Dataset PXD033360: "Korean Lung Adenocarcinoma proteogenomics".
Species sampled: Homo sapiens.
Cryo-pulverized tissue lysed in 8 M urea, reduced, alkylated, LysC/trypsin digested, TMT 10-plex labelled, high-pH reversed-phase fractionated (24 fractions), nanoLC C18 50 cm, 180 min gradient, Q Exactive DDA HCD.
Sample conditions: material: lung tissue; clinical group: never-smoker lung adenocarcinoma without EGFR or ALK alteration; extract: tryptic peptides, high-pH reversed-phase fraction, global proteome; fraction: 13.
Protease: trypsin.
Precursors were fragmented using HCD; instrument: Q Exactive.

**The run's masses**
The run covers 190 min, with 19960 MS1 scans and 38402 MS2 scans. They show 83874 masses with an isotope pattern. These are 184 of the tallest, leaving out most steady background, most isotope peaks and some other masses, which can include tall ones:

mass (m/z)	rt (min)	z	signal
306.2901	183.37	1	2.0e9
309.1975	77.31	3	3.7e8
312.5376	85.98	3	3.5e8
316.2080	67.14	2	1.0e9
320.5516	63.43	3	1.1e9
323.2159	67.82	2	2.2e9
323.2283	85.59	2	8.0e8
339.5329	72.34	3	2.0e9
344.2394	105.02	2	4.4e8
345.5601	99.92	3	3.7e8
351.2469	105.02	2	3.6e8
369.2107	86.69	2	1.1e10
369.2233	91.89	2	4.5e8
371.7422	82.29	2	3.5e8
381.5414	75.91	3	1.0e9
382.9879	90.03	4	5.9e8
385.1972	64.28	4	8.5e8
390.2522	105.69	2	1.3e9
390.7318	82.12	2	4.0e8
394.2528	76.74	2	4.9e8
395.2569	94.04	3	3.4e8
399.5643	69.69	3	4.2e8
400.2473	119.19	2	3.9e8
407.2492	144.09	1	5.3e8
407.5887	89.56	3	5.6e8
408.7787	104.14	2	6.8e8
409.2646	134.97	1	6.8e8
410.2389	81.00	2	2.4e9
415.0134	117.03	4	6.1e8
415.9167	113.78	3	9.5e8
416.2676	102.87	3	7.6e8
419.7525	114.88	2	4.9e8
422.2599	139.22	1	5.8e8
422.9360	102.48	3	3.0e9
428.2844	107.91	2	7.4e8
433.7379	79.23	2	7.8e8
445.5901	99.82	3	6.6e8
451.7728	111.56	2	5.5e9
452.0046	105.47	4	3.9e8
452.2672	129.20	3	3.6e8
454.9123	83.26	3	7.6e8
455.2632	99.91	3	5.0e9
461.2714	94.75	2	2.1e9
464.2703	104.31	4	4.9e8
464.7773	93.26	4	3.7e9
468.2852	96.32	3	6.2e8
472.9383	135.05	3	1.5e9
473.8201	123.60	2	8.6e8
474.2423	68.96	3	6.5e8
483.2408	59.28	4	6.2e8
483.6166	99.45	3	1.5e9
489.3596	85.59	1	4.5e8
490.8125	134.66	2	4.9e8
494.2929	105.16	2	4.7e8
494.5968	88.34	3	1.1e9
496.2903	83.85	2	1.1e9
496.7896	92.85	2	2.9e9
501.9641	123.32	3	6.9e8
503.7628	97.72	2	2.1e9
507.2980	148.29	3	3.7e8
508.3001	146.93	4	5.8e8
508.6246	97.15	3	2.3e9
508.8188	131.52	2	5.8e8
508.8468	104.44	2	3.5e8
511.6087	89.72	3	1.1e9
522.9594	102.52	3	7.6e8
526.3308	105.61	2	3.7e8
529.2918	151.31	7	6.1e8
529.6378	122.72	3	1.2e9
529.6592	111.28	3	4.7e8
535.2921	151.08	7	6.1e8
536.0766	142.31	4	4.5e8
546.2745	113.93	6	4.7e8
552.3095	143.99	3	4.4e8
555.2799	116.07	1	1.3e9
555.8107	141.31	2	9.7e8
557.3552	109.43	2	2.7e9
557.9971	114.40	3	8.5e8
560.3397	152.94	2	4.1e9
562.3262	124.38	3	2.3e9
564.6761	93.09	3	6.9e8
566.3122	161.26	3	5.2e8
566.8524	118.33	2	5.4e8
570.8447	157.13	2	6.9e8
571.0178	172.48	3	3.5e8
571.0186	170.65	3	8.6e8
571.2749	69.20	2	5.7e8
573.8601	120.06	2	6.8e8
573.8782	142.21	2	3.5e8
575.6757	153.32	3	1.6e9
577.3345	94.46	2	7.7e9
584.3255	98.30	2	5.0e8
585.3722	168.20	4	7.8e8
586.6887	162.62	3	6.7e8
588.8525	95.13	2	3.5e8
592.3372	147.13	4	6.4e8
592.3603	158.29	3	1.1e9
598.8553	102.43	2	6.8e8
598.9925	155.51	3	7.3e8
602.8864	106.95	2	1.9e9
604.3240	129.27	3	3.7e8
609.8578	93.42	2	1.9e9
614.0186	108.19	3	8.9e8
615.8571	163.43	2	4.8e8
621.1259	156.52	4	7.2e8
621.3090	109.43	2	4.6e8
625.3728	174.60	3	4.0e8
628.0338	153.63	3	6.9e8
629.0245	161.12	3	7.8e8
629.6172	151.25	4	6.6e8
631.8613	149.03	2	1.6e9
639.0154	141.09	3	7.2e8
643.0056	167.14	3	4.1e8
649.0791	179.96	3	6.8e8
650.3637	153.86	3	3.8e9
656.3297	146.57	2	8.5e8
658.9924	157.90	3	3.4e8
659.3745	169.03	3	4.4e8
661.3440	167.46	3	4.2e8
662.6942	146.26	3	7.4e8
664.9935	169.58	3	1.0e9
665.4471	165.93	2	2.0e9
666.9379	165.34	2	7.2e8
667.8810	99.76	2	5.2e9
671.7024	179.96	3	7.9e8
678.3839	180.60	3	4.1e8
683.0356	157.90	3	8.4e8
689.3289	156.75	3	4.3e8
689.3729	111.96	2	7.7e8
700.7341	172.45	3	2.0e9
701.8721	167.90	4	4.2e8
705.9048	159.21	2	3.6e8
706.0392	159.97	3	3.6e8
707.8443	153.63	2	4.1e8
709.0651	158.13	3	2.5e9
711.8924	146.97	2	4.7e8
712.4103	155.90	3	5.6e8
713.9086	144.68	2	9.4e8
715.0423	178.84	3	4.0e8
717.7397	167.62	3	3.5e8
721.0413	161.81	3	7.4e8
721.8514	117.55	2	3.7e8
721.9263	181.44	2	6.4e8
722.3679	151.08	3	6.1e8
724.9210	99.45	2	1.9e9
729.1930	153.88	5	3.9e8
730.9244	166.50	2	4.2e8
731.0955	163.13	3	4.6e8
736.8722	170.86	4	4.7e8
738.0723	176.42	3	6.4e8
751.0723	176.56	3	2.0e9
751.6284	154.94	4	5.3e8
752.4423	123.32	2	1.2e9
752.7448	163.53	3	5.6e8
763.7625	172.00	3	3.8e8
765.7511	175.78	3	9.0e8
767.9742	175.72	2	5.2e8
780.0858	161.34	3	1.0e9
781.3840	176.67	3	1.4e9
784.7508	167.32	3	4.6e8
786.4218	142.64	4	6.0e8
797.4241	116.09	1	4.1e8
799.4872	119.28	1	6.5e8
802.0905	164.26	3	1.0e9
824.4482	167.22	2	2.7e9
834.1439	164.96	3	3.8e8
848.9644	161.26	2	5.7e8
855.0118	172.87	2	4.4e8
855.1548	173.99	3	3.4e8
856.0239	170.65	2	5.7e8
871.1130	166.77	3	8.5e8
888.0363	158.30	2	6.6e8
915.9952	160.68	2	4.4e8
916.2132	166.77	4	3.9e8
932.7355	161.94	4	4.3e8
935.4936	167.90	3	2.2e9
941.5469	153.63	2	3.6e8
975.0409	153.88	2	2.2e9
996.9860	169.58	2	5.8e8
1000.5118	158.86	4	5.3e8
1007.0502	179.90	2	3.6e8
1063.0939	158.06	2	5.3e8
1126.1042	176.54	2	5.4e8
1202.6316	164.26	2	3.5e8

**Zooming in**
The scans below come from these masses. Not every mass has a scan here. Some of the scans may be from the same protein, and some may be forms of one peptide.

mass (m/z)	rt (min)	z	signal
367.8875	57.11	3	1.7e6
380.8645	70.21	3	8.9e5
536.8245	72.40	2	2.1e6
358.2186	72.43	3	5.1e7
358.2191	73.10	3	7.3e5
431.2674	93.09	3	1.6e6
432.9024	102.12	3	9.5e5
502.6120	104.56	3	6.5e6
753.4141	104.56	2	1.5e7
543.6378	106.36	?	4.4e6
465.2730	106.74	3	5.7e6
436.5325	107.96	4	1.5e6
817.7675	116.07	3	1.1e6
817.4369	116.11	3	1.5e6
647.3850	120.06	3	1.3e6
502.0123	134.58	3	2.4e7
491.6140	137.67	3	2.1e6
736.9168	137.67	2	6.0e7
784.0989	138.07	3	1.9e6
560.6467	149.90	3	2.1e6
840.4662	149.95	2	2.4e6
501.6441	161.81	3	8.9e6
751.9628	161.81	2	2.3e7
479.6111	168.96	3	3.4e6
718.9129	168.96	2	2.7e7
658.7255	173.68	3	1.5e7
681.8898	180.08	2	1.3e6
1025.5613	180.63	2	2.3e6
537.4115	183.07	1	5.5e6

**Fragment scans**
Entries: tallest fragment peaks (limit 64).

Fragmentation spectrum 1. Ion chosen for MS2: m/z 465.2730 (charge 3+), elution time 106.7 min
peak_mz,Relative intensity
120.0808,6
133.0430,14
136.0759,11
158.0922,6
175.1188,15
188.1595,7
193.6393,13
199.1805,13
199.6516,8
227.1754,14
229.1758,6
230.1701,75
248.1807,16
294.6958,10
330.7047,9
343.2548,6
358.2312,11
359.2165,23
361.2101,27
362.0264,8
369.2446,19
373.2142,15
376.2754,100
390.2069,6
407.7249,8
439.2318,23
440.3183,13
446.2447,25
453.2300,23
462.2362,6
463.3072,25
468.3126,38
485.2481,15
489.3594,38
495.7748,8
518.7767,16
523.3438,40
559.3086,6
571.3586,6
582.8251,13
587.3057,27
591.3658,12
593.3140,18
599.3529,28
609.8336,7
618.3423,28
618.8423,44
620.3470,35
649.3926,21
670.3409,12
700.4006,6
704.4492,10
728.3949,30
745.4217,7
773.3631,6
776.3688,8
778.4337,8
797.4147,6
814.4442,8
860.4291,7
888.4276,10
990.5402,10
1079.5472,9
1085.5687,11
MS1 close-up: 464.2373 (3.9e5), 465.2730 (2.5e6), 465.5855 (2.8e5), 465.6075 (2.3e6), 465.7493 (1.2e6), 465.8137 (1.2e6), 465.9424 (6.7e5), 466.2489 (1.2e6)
Proposed peptide: [TMT6plex]-RVMEC[Carbamidomethyl]LK[TMT6plex]
Probability correct: 0.99
Source protein: Vacuolar protein sorting-associated protein 35 (VPS35, Q96QK1)
Annotation: 376.2754 [y1 +K[TMT6plex]], 489.3594 [y2 +L], 649.3926 [y3 +C[Carbamidomethyl]], 778.4337 [y4 +E], 193.6393 [b1++ +[TMT6plex]-R], 745.4217 [b4 +VME], 373.2142 [b4++], 453.2300 [b5++ +C[Carbamidomethyl]], 468.3126 [b2-NH3], 599.3529 [b3-NH3], 728.3949 [b4-NH3], 888.4276 [b5-NH3], 133.0430 [C(cam) immonium], 230.1701 [cleaved tag]

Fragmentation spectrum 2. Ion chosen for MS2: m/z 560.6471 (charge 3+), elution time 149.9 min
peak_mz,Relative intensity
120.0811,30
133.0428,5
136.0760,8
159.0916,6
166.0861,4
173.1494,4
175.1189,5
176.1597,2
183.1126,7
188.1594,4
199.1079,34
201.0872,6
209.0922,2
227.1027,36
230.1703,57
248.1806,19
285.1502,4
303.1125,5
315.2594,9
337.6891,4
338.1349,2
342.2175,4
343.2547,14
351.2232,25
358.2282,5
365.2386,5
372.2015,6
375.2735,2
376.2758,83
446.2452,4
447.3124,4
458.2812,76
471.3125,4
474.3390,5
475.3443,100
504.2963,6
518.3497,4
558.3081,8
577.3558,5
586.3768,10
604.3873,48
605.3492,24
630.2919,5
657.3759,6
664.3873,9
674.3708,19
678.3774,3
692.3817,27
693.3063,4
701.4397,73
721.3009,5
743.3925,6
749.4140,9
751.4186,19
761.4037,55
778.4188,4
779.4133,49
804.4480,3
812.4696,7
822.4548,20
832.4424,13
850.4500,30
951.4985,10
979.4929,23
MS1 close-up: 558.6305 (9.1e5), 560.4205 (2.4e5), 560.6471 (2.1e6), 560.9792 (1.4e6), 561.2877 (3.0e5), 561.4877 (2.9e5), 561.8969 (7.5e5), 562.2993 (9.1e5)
Proposed peptide: [TMT6plex]-LDFSSAEPEVK[TMT6plex]
Probability correct: 0.99
Source protein: Dedicator of cytokinesis protein 9 (DOCK9, Q9BZ29)
Annotation: 376.2758 [y1 +K[TMT6plex]], 475.3443 [y2 +V], 604.3873 [y3 +E], 701.4397 [y4 +P], 351.2232 [y4++], 343.2547 [b1 +[TMT6plex]-L], 458.2812 [b2 +D], 605.3492 [b3 +F], 692.3817 [b4 +S], 779.4133 [b5 +S], 850.4500 [b6 +A], 979.4929 [b7 +E], 586.3768 [y3-H2O], 342.2175 [y4-H2O++], 812.4696 [y5-H2O], 674.3708 [b4-H2O], 761.4037 [b5-H2O], 832.4424 [b6-H2O], 315.2594 [a1], 577.3558 [a3], 664.3873 [a4], 751.4186 [a5], 822.4548 [a6], 951.4985 [a7], 199.1079 [internal EP-CO], 201.0872 [internal AE], 209.0922 [internal EP-H2O], 227.1027 [internal EP], 120.0811 [F immonium], 230.1703 [cleaved tag]

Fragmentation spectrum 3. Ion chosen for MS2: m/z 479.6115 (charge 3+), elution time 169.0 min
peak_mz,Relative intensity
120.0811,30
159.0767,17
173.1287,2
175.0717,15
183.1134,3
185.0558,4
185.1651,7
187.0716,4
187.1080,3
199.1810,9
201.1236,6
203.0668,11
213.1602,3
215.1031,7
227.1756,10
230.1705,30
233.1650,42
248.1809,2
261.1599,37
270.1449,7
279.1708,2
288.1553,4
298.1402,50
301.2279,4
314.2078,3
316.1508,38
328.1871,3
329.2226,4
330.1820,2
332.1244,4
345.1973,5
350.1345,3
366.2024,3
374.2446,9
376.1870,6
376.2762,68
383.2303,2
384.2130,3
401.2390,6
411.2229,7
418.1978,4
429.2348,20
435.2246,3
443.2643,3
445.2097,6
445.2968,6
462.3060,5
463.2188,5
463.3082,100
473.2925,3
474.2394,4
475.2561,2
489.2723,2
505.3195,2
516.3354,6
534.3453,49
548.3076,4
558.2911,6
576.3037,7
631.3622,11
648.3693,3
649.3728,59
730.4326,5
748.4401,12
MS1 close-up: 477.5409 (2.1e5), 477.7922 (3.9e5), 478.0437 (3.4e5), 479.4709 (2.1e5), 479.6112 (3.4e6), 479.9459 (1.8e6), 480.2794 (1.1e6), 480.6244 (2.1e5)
Proposed peptide: DSLIFLVDASK[TMT6plex]
Probability correct: 0.99
Source protein: X-ray repair cross-complementing protein 6 (XRCC6, P12956)
Annotation: 376.2762 [y1 +K[TMT6plex]], 463.3082 [y2 +S], 534.3453 [y3 +A], 649.3728 [y4 +D], 748.4401 [y5 +V], 203.0668 [b2 +DS], 316.1508 [b3 +L], 429.2348 [b4 +I], 576.3037 [b5 +F], 445.2968 [y2-H2O], 516.3354 [y3-H2O], 631.3622 [y4-H2O], 730.4326 [y5-H2O], 185.0558 [b2-H2O], 298.1402 [b3-H2O], 411.2229 [b4-H2O], 558.2911 [b5-H2O], 175.0717 [a2], 288.1553 [a3], 401.2390 [a4], 548.3076 [a5], 159.0767 [internal AS], 173.1287 [internal SL-CO], 183.1134 [internal SL-H2O], 185.1651 [internal LV-CO], 187.0716 [internal DA], 187.1080 [internal VD-CO], 199.1810 [internal LI-CO], 201.1236 [internal SL], 213.1602 [internal LV], 215.1031 [internal VD], 227.1756 [internal LI], 233.1650 [internal IF-CO], 261.1599 [internal IF], 314.2078 [internal SLI], 328.1871 [internal LVD], 374.2446 [internal LIF], 475.2561 [internal FLVD], 120.0811 [F immonium], 230.1705 [cleaved tag]

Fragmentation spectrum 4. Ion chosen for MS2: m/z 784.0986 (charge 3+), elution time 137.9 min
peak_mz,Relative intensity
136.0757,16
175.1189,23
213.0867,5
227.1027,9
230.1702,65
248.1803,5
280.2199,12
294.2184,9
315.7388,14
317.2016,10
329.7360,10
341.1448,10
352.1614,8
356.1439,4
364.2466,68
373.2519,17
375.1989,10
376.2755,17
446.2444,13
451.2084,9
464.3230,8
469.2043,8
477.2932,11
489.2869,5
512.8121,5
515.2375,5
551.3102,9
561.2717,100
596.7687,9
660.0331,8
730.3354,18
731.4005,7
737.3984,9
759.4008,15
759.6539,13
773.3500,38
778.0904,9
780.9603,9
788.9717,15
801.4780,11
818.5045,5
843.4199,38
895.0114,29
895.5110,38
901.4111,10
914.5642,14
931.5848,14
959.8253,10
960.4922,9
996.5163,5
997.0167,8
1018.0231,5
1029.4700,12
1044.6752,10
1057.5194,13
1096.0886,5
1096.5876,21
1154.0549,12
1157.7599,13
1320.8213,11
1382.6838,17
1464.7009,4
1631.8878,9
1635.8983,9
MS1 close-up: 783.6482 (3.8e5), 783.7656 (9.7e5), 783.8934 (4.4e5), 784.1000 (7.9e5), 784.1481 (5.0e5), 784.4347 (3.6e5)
Proposed peptide: [TMT6plex]-SEDPDQQYLILNTARK[TMT6plex] as its M+1 isotope
Probability correct: 0.99
Source protein: Vacuolar protein sorting-associated protein 35 (VPS35, Q96QK1)
Annotation: 376.2755 [y1 +K[TMT6plex]], 818.5045 [y5], 931.5848 [y6 +L], 1044.6752 [y7 +I], 1157.7599 [y8 +L], 1320.8213 [y9 +Y], 788.9717 [y11++ +QQ], 895.0114 [y13++ +PD], 317.2016 [b1 +[TMT6plex]-S], 446.2444 [b2 +E], 561.2717 [b3 +D], 773.3500 [b5 +PD], 901.4111 [b6 +Q], 1029.4700 [b7 +Q], 801.4780 [y5-NH3], 914.5642 [y6-NH3], 778.0904 [prec-NH3+++], 341.1448 [internal PDQ], 469.2043 [internal PDQQ], 136.0757 [Y immonium], 230.1702 [cleaved tag], 895.5110 [y13++ M+1]

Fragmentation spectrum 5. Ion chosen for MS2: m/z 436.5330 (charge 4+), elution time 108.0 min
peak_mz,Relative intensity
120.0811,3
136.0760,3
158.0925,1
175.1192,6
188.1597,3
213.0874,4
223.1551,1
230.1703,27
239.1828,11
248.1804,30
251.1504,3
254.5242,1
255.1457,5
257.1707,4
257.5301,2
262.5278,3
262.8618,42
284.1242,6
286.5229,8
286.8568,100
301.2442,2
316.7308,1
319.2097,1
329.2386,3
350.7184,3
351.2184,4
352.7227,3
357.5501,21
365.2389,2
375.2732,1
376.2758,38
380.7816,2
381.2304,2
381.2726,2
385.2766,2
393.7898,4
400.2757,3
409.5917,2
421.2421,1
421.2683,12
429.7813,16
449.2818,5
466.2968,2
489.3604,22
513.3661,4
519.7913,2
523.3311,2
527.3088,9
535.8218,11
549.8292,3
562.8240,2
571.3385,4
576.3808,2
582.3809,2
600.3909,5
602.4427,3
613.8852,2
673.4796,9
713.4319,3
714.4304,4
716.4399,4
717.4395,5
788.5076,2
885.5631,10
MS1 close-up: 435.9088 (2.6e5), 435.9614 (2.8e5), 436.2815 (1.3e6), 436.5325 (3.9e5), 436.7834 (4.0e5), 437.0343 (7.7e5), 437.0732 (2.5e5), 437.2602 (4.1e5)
Proposed peptide: [TMT6plex]-RK[TMT6plex]DPDALLK[TMT6plex]
Probability correct: 0.99
Source protein: Integrin alpha-L (ITGAL, P20701)
Annotation: 376.2758 [y1 +K[TMT6plex]], 489.3604 [y2 +L], 602.4427 [y3 +L], 673.4796 [y4 +A], 788.5076 [y5 +D], 885.5631 [y6 +P], 429.7813 [b3++ +[TMT6plex]-RK[TMT6plex]D], 286.8568 [b3+++], 319.2097 [b4+++ +P], 535.8218 [b5++ +D], 357.5501 [b5+++], 571.3385 [b6++ +A], 381.2304 [b6+++], 421.2683 [b3-NH3++], 527.3088 [b5-NH3++], 562.8240 [b6-NH3++], 213.0874 [internal DP], 284.1242 [internal PDA], 230.1703 [cleaved tag]

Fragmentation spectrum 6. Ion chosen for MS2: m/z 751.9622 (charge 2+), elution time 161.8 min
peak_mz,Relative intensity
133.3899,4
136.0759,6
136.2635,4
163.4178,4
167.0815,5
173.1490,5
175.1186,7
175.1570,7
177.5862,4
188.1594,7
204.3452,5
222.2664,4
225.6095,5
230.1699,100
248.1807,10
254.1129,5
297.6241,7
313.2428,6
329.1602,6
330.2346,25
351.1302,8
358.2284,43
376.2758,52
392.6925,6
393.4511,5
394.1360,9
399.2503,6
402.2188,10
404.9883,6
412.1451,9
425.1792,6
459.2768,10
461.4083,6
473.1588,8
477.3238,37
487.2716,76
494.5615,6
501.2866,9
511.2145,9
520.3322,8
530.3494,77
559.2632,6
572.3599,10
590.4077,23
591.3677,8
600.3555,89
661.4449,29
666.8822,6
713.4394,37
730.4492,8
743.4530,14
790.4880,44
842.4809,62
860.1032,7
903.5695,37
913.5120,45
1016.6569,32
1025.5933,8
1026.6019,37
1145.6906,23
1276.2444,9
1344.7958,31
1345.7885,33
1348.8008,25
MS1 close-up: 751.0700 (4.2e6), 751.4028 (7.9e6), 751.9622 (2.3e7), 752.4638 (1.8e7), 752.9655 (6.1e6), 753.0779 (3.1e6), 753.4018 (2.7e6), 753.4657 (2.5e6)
Proposed peptide: [TMT6plex]-QELLEALTK[TMT6plex]
Probability correct: 0.99
Source protein: X-ray repair cross-complementing protein 6 (XRCC6, P12956)
Annotation: 376.2758 [y1 +K[TMT6plex]], 477.3238 [y2 +T], 590.4077 [y3 +L], 661.4449 [y4 +A], 790.4880 [y5 +E], 903.5695 [y6 +L], 1016.6569 [y7 +L], 1145.6906 [y8 +E], 358.2284 [b1 +[TMT6plex]-Q], 487.2716 [b2 +E], 600.3555 [b3 +L], 713.4394 [b4 +L], 842.4809 [b5 +E], 913.5120 [b6 +A], 1026.6019 [b7 +L], 330.2346 [a1], 459.2768 [a2], 572.3599 [a3], 743.4530 [prec-NH3++], 230.1699 [cleaved tag]

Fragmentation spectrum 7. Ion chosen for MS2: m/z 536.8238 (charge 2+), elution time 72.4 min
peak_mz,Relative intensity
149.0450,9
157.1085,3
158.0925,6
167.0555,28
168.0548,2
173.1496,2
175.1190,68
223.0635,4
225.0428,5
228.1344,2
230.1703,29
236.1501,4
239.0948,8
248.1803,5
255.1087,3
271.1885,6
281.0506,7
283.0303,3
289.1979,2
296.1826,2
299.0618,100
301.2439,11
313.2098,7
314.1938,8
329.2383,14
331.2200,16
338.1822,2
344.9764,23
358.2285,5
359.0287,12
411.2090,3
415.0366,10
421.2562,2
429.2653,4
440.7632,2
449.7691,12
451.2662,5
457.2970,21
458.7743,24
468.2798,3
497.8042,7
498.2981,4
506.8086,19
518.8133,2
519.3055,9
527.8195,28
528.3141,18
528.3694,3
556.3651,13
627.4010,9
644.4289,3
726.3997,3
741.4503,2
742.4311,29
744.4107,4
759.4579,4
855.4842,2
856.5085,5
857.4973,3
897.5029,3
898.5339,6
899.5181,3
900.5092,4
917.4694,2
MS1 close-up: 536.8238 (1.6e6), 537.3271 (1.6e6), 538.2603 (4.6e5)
Proposed peptide: [TMT6plex]-VQVADRR
Probability correct: 0.95
Source protein: Phosphoacetylglucosamine mutase (PGM3, O95394)
Annotation: 175.1190 [y1 +R], 331.2200 [y2 +R], 744.4107 [y6], 329.2383 [b1 +[TMT6plex]-V], 457.2970 [b2 +Q], 556.3651 [b3 +V], 627.4010 [b4 +A], 742.4311 [b5 +D], 898.5339 [b6 +R], 449.7691 [b6++], 157.1085 [y1-H2O], 158.0925 [y1-NH3], 313.2098 [y2-H2O], 314.1938 [y2-NH3], 726.3997 [y6-H2O], 440.7632 [b6-H2O++], 301.2439 [a1], 528.3694 [a3], 527.8195 [prec-H2O++], 528.3141 [prec-NH3++], 228.1344 [internal QV], 230.1703 [cleaved tag]

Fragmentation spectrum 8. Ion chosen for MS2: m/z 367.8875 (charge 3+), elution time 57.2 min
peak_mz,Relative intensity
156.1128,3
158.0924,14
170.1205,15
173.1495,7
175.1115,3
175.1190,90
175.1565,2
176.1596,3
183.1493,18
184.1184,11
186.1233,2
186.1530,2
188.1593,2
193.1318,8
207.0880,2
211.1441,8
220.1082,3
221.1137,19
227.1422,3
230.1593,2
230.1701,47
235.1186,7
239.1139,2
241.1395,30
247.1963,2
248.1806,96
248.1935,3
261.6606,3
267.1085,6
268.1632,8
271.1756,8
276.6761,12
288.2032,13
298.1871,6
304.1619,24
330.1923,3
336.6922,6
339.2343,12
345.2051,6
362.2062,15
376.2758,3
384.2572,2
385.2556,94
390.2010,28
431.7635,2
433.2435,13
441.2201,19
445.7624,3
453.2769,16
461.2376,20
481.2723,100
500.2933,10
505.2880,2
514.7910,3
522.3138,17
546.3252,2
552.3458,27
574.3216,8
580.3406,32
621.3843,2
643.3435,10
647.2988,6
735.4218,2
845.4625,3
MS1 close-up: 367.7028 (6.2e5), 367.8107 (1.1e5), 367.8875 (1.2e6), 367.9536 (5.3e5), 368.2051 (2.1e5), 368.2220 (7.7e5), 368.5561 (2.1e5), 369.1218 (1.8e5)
Proposed peptide: [TMT6plex]-HNVHPLR
Probability correct: 0.99
Source protein: Solute carrier family 35 member F6 (SLC35F6, Q8N357)
Annotation: 175.1190 [y1 +R], 288.2032 [y2 +L], 385.2556 [y3 +P], 193.1318 [y3++], 522.3138 [y4 +H], 261.6606 [y4++], 621.3843 [y5 +V], 735.4218 [y6 +N], 184.1184 [b1++ +[TMT6plex]-H], 481.2723 [b2 +N], 241.1395 [b2++], 580.3406 [b3 +V], 158.0924 [y1-NH3], 271.1756 [y2-NH3], 505.2880 [y4-NH3], 339.2343 [a1], 453.2769 [a2], 552.3458 [a3], 183.1493 [internal PL-CO], 211.1441 [internal PL], 235.1186 [internal HP], 230.1701 [cleaved tag]

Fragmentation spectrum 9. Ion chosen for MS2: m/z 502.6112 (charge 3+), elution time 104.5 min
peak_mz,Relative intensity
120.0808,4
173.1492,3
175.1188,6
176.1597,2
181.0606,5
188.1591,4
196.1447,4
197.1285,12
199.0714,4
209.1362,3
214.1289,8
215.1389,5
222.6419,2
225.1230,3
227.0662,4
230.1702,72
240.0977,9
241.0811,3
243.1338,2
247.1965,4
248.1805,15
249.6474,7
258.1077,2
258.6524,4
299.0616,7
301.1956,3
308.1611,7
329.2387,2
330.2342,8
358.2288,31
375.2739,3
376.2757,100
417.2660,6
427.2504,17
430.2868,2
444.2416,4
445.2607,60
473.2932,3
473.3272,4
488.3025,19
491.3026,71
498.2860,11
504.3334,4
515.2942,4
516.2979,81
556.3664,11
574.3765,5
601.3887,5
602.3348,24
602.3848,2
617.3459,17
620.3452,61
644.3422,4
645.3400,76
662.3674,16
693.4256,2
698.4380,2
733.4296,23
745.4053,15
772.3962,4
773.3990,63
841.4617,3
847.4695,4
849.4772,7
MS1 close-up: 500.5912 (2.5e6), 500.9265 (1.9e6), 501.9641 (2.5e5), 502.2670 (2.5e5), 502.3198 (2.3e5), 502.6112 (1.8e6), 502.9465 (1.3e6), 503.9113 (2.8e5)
Proposed peptide: [TMT6plex]-QSAEQLEDK[TMT6plex]
Probability correct: 0.99
Source protein: Phosphoacetylglucosamine mutase (PGM3, O95394)
Annotation: 376.2757 [y1 +K[TMT6plex]], 491.3026 [y2 +D], 620.3452 [y3 +E], 733.4296 [y4 +L], 358.2288 [b1 +[TMT6plex]-Q], 445.2607 [b2 +S], 516.2979 [b3 +A], 645.3400 [b4 +E], 773.3990 [b5 +Q], 473.2932 [y2-H2O], 602.3348 [y3-H2O], 427.2504 [b2-H2O], 498.2860 [b3-H2O], 330.2342 [a1], 417.2660 [a2], 488.3025 [a3], 617.3459 [a4], 745.4053 [a5], 215.1389 [internal LE-CO], 225.1230 [internal LE-H2O], 240.0977 [internal EQ-H2O], 243.1338 [internal LE], 258.1077 [internal EQ], 230.1702 [cleaved tag]

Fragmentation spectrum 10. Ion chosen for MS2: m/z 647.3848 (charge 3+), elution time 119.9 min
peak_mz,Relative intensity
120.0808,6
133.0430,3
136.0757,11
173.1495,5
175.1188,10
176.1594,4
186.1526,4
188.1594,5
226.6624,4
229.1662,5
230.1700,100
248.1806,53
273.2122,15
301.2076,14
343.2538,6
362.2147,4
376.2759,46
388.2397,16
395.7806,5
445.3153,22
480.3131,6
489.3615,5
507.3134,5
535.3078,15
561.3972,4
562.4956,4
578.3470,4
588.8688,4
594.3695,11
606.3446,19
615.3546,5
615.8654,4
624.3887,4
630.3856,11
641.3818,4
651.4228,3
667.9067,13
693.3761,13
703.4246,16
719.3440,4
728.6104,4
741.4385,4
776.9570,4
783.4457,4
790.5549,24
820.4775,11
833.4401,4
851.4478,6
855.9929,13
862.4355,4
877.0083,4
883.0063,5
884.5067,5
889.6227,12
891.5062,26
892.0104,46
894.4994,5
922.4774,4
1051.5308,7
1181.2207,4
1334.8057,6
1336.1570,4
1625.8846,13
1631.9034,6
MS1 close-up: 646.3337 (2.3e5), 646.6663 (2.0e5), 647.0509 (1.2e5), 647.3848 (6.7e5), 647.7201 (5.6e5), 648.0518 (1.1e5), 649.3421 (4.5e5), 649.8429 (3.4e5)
Proposed peptide: [TMT6plex]-ASFASASAEVGK[TMT6plex]K[TMT6plex]
Probability correct: 0.99
Source protein: Ribosomal RNA-processing protein 8 (RRP8, O43159)
Annotation: 376.2759 [y1 +K[TMT6plex]], 790.5549 [y3 +GK[TMT6plex]], 395.7806 [y3++], 889.6227 [y4 +V], 445.3153 [y4++], 588.8688 [y7++ +SAE], 624.3887 [y8++ +A], 1334.8057 [y9 +S], 667.9067 [y9++], 703.4246 [y10++ +A], 776.9570 [y11++ +F], 820.4775 [y12++ +S], 301.2076 [b1 +[TMT6plex]-A], 388.2397 [b2 +S], 535.3078 [b3 +F], 606.3446 [b4 +A], 693.3761 [b5 +S], 851.4478 [b7 +AS], 922.4774 [b8 +A], 1051.5308 [b9 +E], 833.4401 [b7-H2O], 273.2122 [a1], 507.3134 [a3], 578.3470 [a4], 641.3818 [prec-H2O+++], 120.0808 [F immonium], 230.1700 [cleaved tag]

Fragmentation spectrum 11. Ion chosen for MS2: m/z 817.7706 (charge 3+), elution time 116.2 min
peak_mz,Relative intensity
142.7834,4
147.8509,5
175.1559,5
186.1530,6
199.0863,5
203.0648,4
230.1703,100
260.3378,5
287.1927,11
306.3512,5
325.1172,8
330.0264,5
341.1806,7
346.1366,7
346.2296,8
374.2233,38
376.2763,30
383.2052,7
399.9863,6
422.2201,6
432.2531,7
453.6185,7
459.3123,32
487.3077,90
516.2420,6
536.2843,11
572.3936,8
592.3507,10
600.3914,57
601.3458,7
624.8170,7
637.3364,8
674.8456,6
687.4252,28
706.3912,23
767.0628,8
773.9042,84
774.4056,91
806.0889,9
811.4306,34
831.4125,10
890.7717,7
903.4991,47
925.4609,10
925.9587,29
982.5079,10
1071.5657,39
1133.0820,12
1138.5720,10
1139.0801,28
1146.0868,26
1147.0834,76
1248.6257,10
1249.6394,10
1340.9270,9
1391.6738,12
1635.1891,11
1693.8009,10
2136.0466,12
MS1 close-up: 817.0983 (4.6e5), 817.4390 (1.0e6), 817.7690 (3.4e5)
Proposed peptide: [TMT6plex]-GSLISTDSGNSLPERNSEK[TMT6plex] as its M+2 isotope
Probability correct: 0.99
Source protein: Dedicator of cytokinesis protein 9 (DOCK9, Q9BZ29)
Annotation: 376.2763 [y1 +K[TMT6plex]], 592.3507 [y3 +SE], 706.3912 [y4 +N], 601.3458 [y8++], 773.9042 [y12++], 831.4125 [y13++ +D], 925.4609 [y15++ +ST], 287.1927 [b1 +[TMT6plex]-G], 374.2233 [b2 +S], 487.3077 [b3 +L], 600.3914 [b4 +I], 687.4252 [b5 +S], 903.4991 [b7 +TD], 1248.6257 [b11], 1071.5657 [y7-NH3], 536.2843 [y7-NH3++], 346.2296 [a2], 459.3123 [a3], 572.3936 [a4], 811.4306 [prec-NH3+++], 203.0648 [internal DS], 346.1366 [internal SGNS], 383.2052 [internal PER], 230.1703 [cleaved tag], 774.4056 [y12++ M+1], 925.9587 [y15++ M+1], 1249.6394 [b11 M+1]

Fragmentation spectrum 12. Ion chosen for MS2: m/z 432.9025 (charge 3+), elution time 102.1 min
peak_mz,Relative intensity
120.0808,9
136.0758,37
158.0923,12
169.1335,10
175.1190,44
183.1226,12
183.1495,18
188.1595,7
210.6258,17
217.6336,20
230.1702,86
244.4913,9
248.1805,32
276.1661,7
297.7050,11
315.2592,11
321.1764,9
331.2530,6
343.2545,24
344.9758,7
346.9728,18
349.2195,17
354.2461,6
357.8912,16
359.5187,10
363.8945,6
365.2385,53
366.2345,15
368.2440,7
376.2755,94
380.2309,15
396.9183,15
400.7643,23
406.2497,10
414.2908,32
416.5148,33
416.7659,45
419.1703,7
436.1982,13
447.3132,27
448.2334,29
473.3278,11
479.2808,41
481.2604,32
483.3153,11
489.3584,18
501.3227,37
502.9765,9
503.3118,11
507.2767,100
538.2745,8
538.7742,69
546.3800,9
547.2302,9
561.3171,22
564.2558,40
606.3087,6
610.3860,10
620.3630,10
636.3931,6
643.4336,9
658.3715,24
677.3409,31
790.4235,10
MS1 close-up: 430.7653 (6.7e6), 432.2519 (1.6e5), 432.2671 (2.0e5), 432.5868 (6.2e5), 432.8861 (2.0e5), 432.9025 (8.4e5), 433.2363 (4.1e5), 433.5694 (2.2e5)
Proposed peptide: [TMT6plex]-NYLLQC[Carbamidomethyl]TR
Probability correct: 0.99
Source protein: Vacuolar protein sorting-associated protein 35 (VPS35, Q96QK1)
Annotation: 175.1190 [y1 +R], 276.1661 [y2 +T], 436.1982 [y3 +C[Carbamidomethyl]], 564.2558 [y4 +Q], 677.3409 [y5 +L], 790.4235 [y6 +L], 507.2767 [b2 +[TMT6plex]-NY], 620.3630 [b3 +L], 158.0923 [y1-NH3], 419.1703 [y3-NH3], 547.2302 [y4-NH3], 479.2808 [a2], 136.0758 [Y immonium], 230.1702 [cleaved tag]

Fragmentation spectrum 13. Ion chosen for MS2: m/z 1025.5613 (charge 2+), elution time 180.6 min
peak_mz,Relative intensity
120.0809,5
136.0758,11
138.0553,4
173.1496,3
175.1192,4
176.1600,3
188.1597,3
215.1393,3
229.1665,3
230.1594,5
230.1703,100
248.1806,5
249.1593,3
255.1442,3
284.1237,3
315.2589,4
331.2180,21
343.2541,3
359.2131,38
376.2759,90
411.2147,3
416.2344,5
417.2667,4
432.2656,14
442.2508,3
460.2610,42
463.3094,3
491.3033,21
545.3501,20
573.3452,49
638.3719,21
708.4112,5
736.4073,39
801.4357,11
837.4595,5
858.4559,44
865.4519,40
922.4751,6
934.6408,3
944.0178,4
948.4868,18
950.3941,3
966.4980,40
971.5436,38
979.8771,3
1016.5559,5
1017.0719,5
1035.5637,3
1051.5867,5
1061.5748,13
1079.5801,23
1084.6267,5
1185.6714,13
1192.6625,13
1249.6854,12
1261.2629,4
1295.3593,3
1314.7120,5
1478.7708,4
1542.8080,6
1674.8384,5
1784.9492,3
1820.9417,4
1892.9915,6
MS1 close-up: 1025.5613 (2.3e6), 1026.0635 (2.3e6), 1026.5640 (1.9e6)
Proposed peptide: [TMT6plex]-ETLYETIIGYFDK[TMT6plex]
Probability correct: 0.99
Source protein: Dedicator of cytokinesis protein 2 (DOCK2, Q92608)
Annotation: 376.2759 [y1 +K[TMT6plex]], 491.3033 [y2 +D], 638.3719 [y3 +F], 801.4357 [y4 +Y], 858.4559 [y5 +G], 971.5436 [y6 +I], 1084.6267 [y7 +I], 1185.6714 [y8 +T], 1314.7120 [y9 +E], 359.2131 [b1 +[TMT6plex]-E], 460.2610 [b2 +T], 573.3452 [b3 +L], 736.4073 [b4 +Y], 865.4519 [b5 +E], 966.4980 [b6 +T], 1079.5801 [b7 +I], 1192.6625 [b8 +I], 1249.6854 [b9 +G], 1674.8384 [b12 +YFD], 837.4595 [y12-H2O++], 442.2508 [b2-H2O], 948.4868 [b6-H2O], 1061.5748 [b7-H2O], 331.2180 [a1], 432.2656 [a2], 545.3501 [a3], 708.4112 [a4], 1051.5867 [a7], 1016.5559 [prec-H2O++], 215.1393 [internal TL], 120.0809 [F immonium], 136.0758 [Y immonium], 230.1703 [cleaved tag]

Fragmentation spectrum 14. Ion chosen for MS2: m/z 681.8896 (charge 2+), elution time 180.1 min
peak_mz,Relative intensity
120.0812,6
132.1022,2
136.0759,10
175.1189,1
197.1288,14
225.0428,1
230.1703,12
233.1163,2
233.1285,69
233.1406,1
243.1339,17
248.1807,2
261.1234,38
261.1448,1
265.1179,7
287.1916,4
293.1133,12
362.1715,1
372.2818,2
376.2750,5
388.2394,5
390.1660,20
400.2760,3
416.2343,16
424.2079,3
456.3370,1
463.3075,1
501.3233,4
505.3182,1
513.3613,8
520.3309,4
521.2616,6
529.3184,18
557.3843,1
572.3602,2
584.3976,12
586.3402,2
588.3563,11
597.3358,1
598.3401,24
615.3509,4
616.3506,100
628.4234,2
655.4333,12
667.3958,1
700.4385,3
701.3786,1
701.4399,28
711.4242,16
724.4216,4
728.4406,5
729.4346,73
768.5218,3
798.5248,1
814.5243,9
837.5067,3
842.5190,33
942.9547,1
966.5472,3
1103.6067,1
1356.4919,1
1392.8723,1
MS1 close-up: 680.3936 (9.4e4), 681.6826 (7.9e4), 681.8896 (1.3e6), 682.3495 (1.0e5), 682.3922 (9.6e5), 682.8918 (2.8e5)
Proposed peptide: [TMT6plex]-GELSIIPYEI
Probability correct: 0.99
Source protein: Lysine--tRNA ligase (KARS1, Q15046)
Annotation: 132.1022 [y1 +I], 261.1448 [y2 +E], 424.2079 [y3 +Y], 521.2616 [y4 +P], 287.1916 [b1 +[TMT6plex]-G], 416.2343 [b2 +E], 529.3184 [b3 +L], 616.3506 [b4 +S], 729.4346 [b5 +I], 842.5190 [b6 +I], 243.1339 [y2-H2O], 598.3401 [b4-H2O], 711.4242 [b5-H2O], 388.2394 [a2], 501.3233 [a3], 588.3563 [a4], 701.4399 [a5], 814.5243 [a6], 233.1285 [internal PY-CO], 261.1234 [internal PY], 265.1179 [internal YE-CO], 293.1133 [internal YE], 390.1660 [internal PYE], 136.0759 [Y immonium], 230.1703 [cleaved tag]

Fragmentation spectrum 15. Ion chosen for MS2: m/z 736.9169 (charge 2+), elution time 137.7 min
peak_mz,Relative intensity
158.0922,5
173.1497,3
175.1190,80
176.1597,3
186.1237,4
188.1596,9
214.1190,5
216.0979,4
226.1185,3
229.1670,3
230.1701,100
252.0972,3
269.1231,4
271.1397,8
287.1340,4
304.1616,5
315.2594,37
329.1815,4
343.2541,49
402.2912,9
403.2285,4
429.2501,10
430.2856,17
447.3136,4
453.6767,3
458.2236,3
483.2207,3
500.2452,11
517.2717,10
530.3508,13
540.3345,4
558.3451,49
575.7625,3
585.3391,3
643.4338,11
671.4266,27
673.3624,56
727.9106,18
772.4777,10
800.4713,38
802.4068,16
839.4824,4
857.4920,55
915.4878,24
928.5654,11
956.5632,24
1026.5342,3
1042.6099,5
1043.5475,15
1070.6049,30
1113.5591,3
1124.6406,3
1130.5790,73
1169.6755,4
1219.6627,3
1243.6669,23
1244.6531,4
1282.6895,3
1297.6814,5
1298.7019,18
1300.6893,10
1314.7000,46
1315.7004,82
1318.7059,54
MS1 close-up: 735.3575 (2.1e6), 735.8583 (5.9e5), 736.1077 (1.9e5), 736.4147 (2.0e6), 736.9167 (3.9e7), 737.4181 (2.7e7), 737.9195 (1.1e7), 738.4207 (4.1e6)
Proposed peptide: [TMT6plex]-LSQLEGVNVER
Probability correct: 0.99
Source protein: Vacuolar protein sorting-associated protein 35 (VPS35, Q96QK1)
Annotation: 175.1190 [y1 +R], 304.1616 [y2 +E], 403.2285 [y3 +V], 517.2717 [y4 +N], 673.3624 [y6 +GV], 802.4068 [y7 +E], 915.4878 [y8 +L], 1043.5475 [y9 +Q], 1130.5790 [y10 +S], 343.2541 [b1 +[TMT6plex]-L], 430.2856 [b2 +S], 558.3451 [b3 +Q], 671.4266 [b4 +L], 800.4713 [b5 +E], 857.4920 [b6 +G], 956.5632 [b7 +V], 1070.6049 [b8 +N], 1169.6755 [b9 +V], 158.0922 [y1-NH3], 287.1340 [y2-NH3], 500.2452 [y4-NH3], 1113.5591 [y10-NH3], 540.3345 [b3-H2O], 839.4824 [b6-H2O], 315.2594 [a1], 402.2912 [a2], 530.3508 [a3], 643.4338 [a4], 772.4777 [a5], 928.5654 [a7], 1042.6099 [a8], 727.9106 [prec-H2O++], 186.1237 [internal VN-CO], 214.1190 [internal VN], 216.0979 [internal SQ], 271.1397 [internal GVN], 329.1815 [internal SQL], 458.2236 [internal SQLE], 230.1701 [cleaved tag]

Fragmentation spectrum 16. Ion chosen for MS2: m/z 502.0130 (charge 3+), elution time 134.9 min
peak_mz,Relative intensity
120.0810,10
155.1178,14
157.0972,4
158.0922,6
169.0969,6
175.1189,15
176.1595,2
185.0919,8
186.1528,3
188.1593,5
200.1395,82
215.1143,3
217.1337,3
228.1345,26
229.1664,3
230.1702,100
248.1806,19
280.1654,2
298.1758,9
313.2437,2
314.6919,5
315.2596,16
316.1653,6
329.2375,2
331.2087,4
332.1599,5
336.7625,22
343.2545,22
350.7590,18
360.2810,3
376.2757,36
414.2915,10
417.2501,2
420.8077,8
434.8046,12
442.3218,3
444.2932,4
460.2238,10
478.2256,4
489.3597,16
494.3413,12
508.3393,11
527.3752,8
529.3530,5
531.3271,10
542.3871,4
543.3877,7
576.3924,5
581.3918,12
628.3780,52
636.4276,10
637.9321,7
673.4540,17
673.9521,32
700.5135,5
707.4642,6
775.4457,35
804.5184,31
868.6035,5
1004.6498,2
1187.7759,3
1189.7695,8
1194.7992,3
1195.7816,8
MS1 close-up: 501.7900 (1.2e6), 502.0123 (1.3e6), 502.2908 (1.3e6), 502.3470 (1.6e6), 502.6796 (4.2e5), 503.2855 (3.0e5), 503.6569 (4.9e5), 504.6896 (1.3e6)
Proposed peptide: [TMT6plex]-LK[TMT6plex]PAFIK[TMT6plex]
Probability correct: 0.90
Annotation: 376.2757 [y1 +K[TMT6plex]], 489.3597 [y2 +I], 636.4276 [y3 +F], 707.4642 [y4 +A], 804.5184 [y5 +P], 581.3918 [y6++ +K[TMT6plex]], 343.2545 [b1 +[TMT6plex]-L], 700.5135 [b2 +K[TMT6plex]], 350.7590 [b2++], 868.6035 [b4 +PA], 434.8046 [b4++], 508.3393 [b5++ +F], 315.2596 [a1], 316.1653 [internal PAF], 120.0810 [F immonium], 230.1702 [cleaved tag]

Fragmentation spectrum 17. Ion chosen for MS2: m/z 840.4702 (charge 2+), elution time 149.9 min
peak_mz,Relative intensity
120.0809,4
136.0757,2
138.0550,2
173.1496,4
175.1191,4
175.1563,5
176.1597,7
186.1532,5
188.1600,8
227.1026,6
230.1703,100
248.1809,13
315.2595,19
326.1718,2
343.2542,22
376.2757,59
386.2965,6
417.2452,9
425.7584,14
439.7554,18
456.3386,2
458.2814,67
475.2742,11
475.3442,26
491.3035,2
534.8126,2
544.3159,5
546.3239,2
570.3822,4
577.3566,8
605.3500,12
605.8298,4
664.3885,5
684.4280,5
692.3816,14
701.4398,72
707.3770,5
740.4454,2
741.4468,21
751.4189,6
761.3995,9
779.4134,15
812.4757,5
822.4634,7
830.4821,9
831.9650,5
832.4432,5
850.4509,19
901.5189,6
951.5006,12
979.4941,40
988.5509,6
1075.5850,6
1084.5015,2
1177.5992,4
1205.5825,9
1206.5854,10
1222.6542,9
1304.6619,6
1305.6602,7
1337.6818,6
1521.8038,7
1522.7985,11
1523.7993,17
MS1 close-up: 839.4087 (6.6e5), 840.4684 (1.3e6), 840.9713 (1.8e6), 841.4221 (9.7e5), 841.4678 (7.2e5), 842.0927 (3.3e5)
Same neutral mass as scan 2, in a different charge state and at about the same time. The peaks in common include scan 2's b3, b4, b5, b6, b7, y1, y2 and y4.
Proposed peptide: [TMT6plex]-LDFSSAEPEVK[TMT6plex]
Probability correct: 0.99
Source protein: Dedicator of cytokinesis protein 9 (DOCK9, Q9BZ29)
Annotation: 376.2757 [y1 +K[TMT6plex]], 475.3442 [y2 +V], 701.4398 [y4 +PE], 830.4821 [y5 +E], 901.5189 [y6 +A], 988.5509 [y7 +S], 1075.5850 [y8 +S], 1222.6542 [y9 +F], 1337.6818 [y10 +D], 343.2542 [b1 +[TMT6plex]-L], 458.2814 [b2 +D], 605.3500 [b3 +F], 692.3816 [b4 +S], 779.4134 [b5 +S], 850.4509 [b6 +A], 979.4941 [b7 +E], 1205.5825 [b9 +PE], 1304.6619 [b10 +V], 812.4757 [y5-H2O], 761.3995 [b5-H2O], 832.4432 [b6-H2O], 315.2595 [a1], 577.3566 [a3], 664.3885 [a4], 751.4189 [a5], 951.5006 [a7], 1177.5992 [a9], 227.1026 [internal EP], 326.1718 [internal PEV], 120.0809 [F immonium], 230.1703 [cleaved tag], 1206.5854 [b9 M+1], 1305.6602 [b10 M+1]

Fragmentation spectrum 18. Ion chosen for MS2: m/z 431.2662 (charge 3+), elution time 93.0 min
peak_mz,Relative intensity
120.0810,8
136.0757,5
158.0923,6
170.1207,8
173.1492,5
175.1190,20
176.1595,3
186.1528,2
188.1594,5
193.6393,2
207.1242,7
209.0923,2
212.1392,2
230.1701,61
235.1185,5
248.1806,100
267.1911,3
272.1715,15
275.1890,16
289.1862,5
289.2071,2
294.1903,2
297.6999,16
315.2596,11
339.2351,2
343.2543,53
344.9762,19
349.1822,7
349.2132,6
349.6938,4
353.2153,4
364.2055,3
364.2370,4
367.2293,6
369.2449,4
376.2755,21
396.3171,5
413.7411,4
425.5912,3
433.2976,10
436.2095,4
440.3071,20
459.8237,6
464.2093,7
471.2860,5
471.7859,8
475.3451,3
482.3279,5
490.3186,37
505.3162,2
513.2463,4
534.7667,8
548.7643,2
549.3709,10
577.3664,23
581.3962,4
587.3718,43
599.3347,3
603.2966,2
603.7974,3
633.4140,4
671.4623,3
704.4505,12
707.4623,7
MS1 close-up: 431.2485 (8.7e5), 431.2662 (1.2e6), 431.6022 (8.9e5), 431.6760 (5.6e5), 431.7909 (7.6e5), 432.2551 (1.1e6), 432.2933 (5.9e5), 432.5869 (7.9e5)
Proposed peptide: [TMT6plex]-LPHQPGGK[TMT6plex]
Probability correct: 0.99
Source protein: Protein FMC1 homolog (FMC1, Q96HJ9)
Annotation: 376.2755 [y1 +K[TMT6plex]], 433.2976 [y2 +G], 490.3186 [y3 +G], 587.3718 [y4 +P], 294.1903 [y4++], 343.2543 [b1 +[TMT6plex]-L], 440.3071 [b2 +P], 577.3664 [b3 +H], 289.1862 [b3++], 353.2153 [b4++ +Q], 315.2596 [a1], 549.3709 [a3], 425.5912 [prec-NH3+++], 230.1701 [cleaved tag]

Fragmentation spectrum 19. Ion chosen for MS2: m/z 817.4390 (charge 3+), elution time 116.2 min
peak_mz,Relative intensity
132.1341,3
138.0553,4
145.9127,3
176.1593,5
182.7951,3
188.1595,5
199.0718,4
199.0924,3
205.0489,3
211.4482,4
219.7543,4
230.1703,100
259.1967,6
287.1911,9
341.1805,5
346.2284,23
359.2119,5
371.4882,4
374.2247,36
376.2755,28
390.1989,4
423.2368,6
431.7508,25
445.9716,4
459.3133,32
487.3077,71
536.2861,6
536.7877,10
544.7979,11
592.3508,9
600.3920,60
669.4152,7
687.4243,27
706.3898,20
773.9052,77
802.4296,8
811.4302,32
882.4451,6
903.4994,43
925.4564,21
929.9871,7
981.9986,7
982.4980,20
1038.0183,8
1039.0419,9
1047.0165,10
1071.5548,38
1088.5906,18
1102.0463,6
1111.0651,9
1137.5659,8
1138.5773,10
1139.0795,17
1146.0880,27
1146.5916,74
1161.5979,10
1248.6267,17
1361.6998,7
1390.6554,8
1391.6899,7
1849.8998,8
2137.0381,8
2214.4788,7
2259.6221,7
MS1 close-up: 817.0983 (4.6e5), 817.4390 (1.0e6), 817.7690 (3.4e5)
Proposed peptide: [TMT6plex]-GSLISTDSGNSLPERNSEK[TMT6plex] as its M+1 isotope
Probability correct: 0.99
Source protein: Dedicator of cytokinesis protein 9 (DOCK9, Q9BZ29)
Annotation: 376.2755 [y1 +K[TMT6plex]], 592.3508 [y3 +SE], 706.3898 [y4 +N], 431.7508 [y5++ +R], 1088.5906 [y7 +PE], 544.7979 [y7++], 773.9052 [y12++], 1849.8998 [y15 +STD], 925.4564 [y15++], 981.9986 [y16++ +I], 287.1911 [b1 +[TMT6plex]-G], 374.2247 [b2 +S], 487.3077 [b3 +L], 600.3920 [b4 +I], 687.4243 [b5 +S], 903.4994 [b7 +TD], 1161.5979 [b10 +SGN], 1248.6267 [b11 +S], 1361.6998 [b12 +L], 423.2368 [y5-NH3++], 1071.5548 [y7-NH3], 536.2861 [y7-NH3++], 669.4152 [b5-H2O], 259.1967 [a1], 346.2284 [a2], 459.3133 [a3], 811.4302 [prec-NH3+++], 230.1703 [cleaved tag], 536.7877 [y7-NH3++ M+1], 982.4980 [y16++ M+1]

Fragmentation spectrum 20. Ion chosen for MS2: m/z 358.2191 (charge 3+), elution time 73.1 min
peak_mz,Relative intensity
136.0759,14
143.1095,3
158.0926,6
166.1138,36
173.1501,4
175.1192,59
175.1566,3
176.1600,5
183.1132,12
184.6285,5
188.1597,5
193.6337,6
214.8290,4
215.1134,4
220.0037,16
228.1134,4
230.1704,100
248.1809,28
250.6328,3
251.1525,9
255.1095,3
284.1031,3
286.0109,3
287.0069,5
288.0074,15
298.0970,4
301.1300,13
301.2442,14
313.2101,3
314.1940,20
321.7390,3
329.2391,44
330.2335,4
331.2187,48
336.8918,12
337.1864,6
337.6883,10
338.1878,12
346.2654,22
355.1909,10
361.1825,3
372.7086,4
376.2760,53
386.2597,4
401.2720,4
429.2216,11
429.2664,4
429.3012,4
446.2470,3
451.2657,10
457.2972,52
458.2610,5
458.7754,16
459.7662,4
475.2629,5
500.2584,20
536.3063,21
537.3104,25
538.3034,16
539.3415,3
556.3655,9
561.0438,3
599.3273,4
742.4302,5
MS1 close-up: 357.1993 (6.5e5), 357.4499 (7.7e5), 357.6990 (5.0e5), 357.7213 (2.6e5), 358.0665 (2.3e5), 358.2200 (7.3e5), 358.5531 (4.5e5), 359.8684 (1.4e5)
Same neutral mass as scan 7, at another charge. The peaks in common include that scan's b1, b2, b3, b5, y1 and y2.
Proposed peptide: [TMT6plex]-VQVADRR
Probability correct: 0.99
Source protein: Phosphoacetylglucosamine mutase (PGM3, O95394)
Annotation: 175.1192 [y1 +R], 331.2187 [y2 +R], 166.1138 [y2++], 446.2470 [y3 +D], 372.7086 [y6++ +QVA], 329.2391 [b1 +[TMT6plex]-V], 457.2972 [b2 +Q], 556.3655 [b3 +V], 742.4302 [b5 +AD], 158.0926 [y1-NH3], 313.2101 [y2-H2O], 314.1940 [y2-NH3], 429.2216 [y3-NH3], 215.1134 [y3-NH3++], 500.2584 [y4-NH3], 250.6328 [y4-NH3++], 599.3273 [y5-NH3], 539.3415 [b3-NH3], 301.2442 [a1], 429.3012 [a2], 230.1704 [cleaved tag]

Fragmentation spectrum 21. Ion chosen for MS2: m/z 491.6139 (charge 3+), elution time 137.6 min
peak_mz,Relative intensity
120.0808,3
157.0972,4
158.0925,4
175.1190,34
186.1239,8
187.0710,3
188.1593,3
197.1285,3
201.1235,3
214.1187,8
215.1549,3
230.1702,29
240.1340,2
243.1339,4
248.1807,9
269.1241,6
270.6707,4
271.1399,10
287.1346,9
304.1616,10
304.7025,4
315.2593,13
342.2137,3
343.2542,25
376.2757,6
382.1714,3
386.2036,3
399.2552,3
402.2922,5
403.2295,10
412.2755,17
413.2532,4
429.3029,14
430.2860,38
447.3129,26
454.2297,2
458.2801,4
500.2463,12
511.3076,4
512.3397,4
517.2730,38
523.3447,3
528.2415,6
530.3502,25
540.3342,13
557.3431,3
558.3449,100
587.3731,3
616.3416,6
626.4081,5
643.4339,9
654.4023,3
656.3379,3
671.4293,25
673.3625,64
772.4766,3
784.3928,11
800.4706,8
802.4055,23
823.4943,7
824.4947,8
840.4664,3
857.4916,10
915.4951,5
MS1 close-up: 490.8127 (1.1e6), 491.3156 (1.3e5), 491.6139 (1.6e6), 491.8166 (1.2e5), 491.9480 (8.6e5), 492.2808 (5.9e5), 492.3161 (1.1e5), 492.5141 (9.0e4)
The same neutral mass as scan 15, at another charge and at about the same time. Recurring here: scan 15's b6, y1, y2, y3, y4, y6, y7 and y8.
Proposed peptide: [TMT6plex]-LSQLEGVNVER
Probability correct: 0.99
Source protein: Vacuolar protein sorting-associated protein 35 (VPS35, Q96QK1)
Annotation: 175.1190 [y1 +R], 304.1616 [y2 +E], 403.2295 [y3 +V], 517.2730 [y4 +N], 616.3416 [y5 +V], 673.3625 [y6 +G], 802.4055 [y7 +E], 915.4951 [y8 +L], 343.2542 [b1 +[TMT6plex]-L], 430.2860 [b2 +S], 558.3449 [b3 +Q], 671.4293 [b4 +L], 800.4706 [b5 +E], 857.4916 [b6 +G], 158.0925 [y1-NH3], 287.1346 [y2-NH3], 386.2036 [y3-NH3], 500.2463 [y4-NH3], 656.3379 [y6-NH3], 784.3928 [y7-H2O], 412.2755 [b2-H2O], 540.3342 [b3-H2O], 654.4023 [b4-NH3], 840.4664 [b6-NH3], 315.2593 [a1], 402.2922 [a2], 530.3502 [a3], 643.4339 [a4], 772.4766 [a5], 157.0972 [internal GV], 186.1239 [internal VN-CO], 187.0710 [internal EG], 214.1187 [internal VN], 243.1339 [internal LE], 271.1399 [internal GVN], 230.1702 [cleaved tag]

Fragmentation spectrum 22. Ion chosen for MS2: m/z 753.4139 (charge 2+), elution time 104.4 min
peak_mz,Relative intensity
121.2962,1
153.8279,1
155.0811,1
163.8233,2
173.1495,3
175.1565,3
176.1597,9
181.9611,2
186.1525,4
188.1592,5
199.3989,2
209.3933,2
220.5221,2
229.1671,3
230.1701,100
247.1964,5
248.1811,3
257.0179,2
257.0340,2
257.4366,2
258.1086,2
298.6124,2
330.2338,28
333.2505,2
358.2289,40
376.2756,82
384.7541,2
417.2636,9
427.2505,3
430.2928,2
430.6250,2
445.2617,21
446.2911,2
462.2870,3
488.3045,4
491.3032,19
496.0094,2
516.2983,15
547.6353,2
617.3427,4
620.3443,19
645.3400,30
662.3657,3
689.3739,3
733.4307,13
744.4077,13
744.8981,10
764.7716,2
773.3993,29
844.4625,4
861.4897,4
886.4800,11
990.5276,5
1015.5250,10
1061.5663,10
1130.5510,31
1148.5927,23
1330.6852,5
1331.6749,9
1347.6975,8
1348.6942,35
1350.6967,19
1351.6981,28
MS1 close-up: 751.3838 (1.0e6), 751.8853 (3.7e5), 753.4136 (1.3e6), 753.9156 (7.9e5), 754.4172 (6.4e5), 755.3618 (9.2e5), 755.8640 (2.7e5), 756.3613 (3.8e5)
Same neutral mass as scan 9, in a different charge state and at about the same time. Shared peaks include scan 9's b2, b3, b4, b5, y1, y2, y3 and y4.
Proposed peptide: [TMT6plex]-QSAEQLEDK[TMT6plex]
Probability correct: 0.99
Source protein: Phosphoacetylglucosamine mutase (PGM3, O95394)
Annotation: 376.2756 [y1 +K[TMT6plex]], 491.3032 [y2 +D], 620.3443 [y3 +E], 733.4307 [y4 +L], 861.4897 [y5 +Q], 990.5276 [y6 +E], 1061.5663 [y7 +A], 1148.5927 [y8 +S], 358.2289 [b1 +[TMT6plex]-Q], 445.2617 [b2 +S], 516.2983 [b3 +A], 645.3400 [b4 +E], 773.3993 [b5 +Q], 886.4800 [b6 +L], 1015.5250 [b7 +E], 1130.5510 [b8 +D], 844.4625 [y5-NH3], 427.2505 [b2-H2O], 330.2338 [a1], 417.2636 [a2], 488.3045 [a3], 617.3427 [a4], 744.4077 [prec-H2O++], 744.8981 [prec-NH3++], 258.1086 [internal EQ], 230.1701 [cleaved tag]

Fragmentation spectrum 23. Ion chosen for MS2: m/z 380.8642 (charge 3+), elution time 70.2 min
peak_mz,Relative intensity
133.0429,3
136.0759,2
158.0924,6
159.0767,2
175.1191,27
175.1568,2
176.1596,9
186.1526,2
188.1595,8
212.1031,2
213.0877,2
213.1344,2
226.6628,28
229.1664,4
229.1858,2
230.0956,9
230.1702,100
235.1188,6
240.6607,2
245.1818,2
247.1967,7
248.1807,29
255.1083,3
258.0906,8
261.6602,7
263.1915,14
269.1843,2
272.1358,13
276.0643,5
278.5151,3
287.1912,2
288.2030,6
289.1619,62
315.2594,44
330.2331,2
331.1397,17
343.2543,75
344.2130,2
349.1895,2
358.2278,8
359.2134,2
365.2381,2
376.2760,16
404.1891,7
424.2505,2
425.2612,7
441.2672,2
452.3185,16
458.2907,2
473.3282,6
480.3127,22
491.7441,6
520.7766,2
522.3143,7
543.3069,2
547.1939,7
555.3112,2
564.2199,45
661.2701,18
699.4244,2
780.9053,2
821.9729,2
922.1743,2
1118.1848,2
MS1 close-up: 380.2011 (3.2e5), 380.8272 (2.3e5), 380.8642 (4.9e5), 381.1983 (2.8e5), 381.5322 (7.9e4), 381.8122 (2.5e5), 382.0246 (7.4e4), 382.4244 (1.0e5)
Proposed peptide: [TMT6plex]-LHPC[Carbamidomethyl]DNR
Probability correct: 0.99
Source protein: Polypeptide N-acetylgalactosaminyltransferase 5 (GALNT5, Q7Z7M9)
Annotation: 175.1191 [y1 +R], 289.1619 [y2 +N], 404.1891 [y3 +D], 564.2199 [y4 +C[Carbamidomethyl]], 661.2701 [y5 +P], 331.1397 [y5++], 343.2543 [b1 +[TMT6plex]-L], 480.3127 [b2 +H], 240.6607 [b2++], 158.0924 [y1-NH3], 272.1358 [y2-NH3], 547.1939 [y4-NH3], 315.2594 [a1], 452.3185 [a2], 230.0956 [internal PC[Carbamidomethyl]-CO], 235.1188 [internal HP], 258.0906 [internal PC[Carbamidomethyl]], 276.0643 [internal C[Carbamidomethyl]D], 133.0429 [C(cam) immonium], 230.1702 [cleaved tag]

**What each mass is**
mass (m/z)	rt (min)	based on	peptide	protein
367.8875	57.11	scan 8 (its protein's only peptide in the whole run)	[TMT6plex]-HNVHPLR	SLC35F6 (rests on one peptide)
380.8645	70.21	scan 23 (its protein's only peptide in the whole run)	[TMT6plex]-LHPC[Carbamidomethyl]DNR	GALNT5 (rests on one peptide)
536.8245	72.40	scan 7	[TMT6plex]-VQVADRR	PGM3
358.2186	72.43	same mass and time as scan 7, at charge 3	[TMT6plex]-VQVADRR	PGM3
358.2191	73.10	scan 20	[TMT6plex]-VQVADRR	PGM3
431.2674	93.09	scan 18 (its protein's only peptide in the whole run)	[TMT6plex]-LPHQPGGK[TMT6plex]	FMC1 (rests on one peptide)
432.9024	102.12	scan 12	[TMT6plex]-NYLLQC[Carbamidomethyl]TR	VPS35
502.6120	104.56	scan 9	[TMT6plex]-QSAEQLEDK[TMT6plex]	PGM3
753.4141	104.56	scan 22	[TMT6plex]-QSAEQLEDK[TMT6plex]	PGM3
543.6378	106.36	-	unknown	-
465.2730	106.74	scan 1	[TMT6plex]-RVMEC[Carbamidomethyl]LK[TMT6plex]	VPS35
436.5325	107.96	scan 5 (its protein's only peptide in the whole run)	[TMT6plex]-RK[TMT6plex]DPDALLK[TMT6plex]	ITGAL (rests on one peptide)
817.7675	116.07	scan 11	[TMT6plex]-GSLISTDSGNSLPERNSEK[TMT6plex] as its M+2 isotope	DOCK9
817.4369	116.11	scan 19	[TMT6plex]-GSLISTDSGNSLPERNSEK[TMT6plex] as its M+1 isotope	DOCK9
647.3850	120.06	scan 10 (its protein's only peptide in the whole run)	[TMT6plex]-ASFASASAEVGK[TMT6plex]K[TMT6plex]	RRP8 (rests on one peptide)
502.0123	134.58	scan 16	[TMT6plex]-LK[TMT6plex]PAFIK[TMT6plex]	-
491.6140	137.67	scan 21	[TMT6plex]-LSQLEGVNVER	VPS35
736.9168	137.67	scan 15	[TMT6plex]-LSQLEGVNVER	VPS35
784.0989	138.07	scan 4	[TMT6plex]-SEDPDQQYLILNTARK[TMT6plex] as its M+1 isotope	VPS35
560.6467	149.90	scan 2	[TMT6plex]-LDFSSAEPEVK[TMT6plex]	DOCK9
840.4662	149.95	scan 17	[TMT6plex]-LDFSSAEPEVK[TMT6plex]	DOCK9
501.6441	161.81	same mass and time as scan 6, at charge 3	[TMT6plex]-QELLEALTK[TMT6plex]	XRCC6
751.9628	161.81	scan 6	[TMT6plex]-QELLEALTK[TMT6plex]	XRCC6
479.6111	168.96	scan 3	DSLIFLVDASK[TMT6plex]	XRCC6
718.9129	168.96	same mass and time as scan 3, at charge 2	DSLIFLVDASK[TMT6plex]	XRCC6
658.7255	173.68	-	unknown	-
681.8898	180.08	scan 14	[TMT6plex]-GELSIIPYEI	KARS1
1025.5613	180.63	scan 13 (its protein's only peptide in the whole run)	[TMT6plex]-ETLYETIIGYFDK[TMT6plex]	DOCK2 (rests on one peptide)
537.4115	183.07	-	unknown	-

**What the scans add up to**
- Scans 1, 4, 12, 15 and 21: 4 peptides of Vacuolar protein sorting-associated protein 35 (VPS35, Q96QK1). These scans cover residues 151-158, 227-237, 500-515 and 695-701 of its 796 residues.
- Scans 2, 11, 17 and 19: 2 peptides of Dedicator of cytokinesis protein 9 (DOCK9, Q9BZ29). These scans cover residues 348-358 and 1254-1272 of its 2069 residues.
- Scans 3 and 6: 2 peptides of X-ray repair cross-complementing protein 6 (XRCC6, P12956). These scans cover residues 36-46 and 597-605 of its 609 residues.
- Scans 7, 9, 20 and 22: 2 peptides of Phosphoacetylglucosamine mutase (PGM3, O95394). These scans cover residues 389-397 and 454-460 of its 542 residues.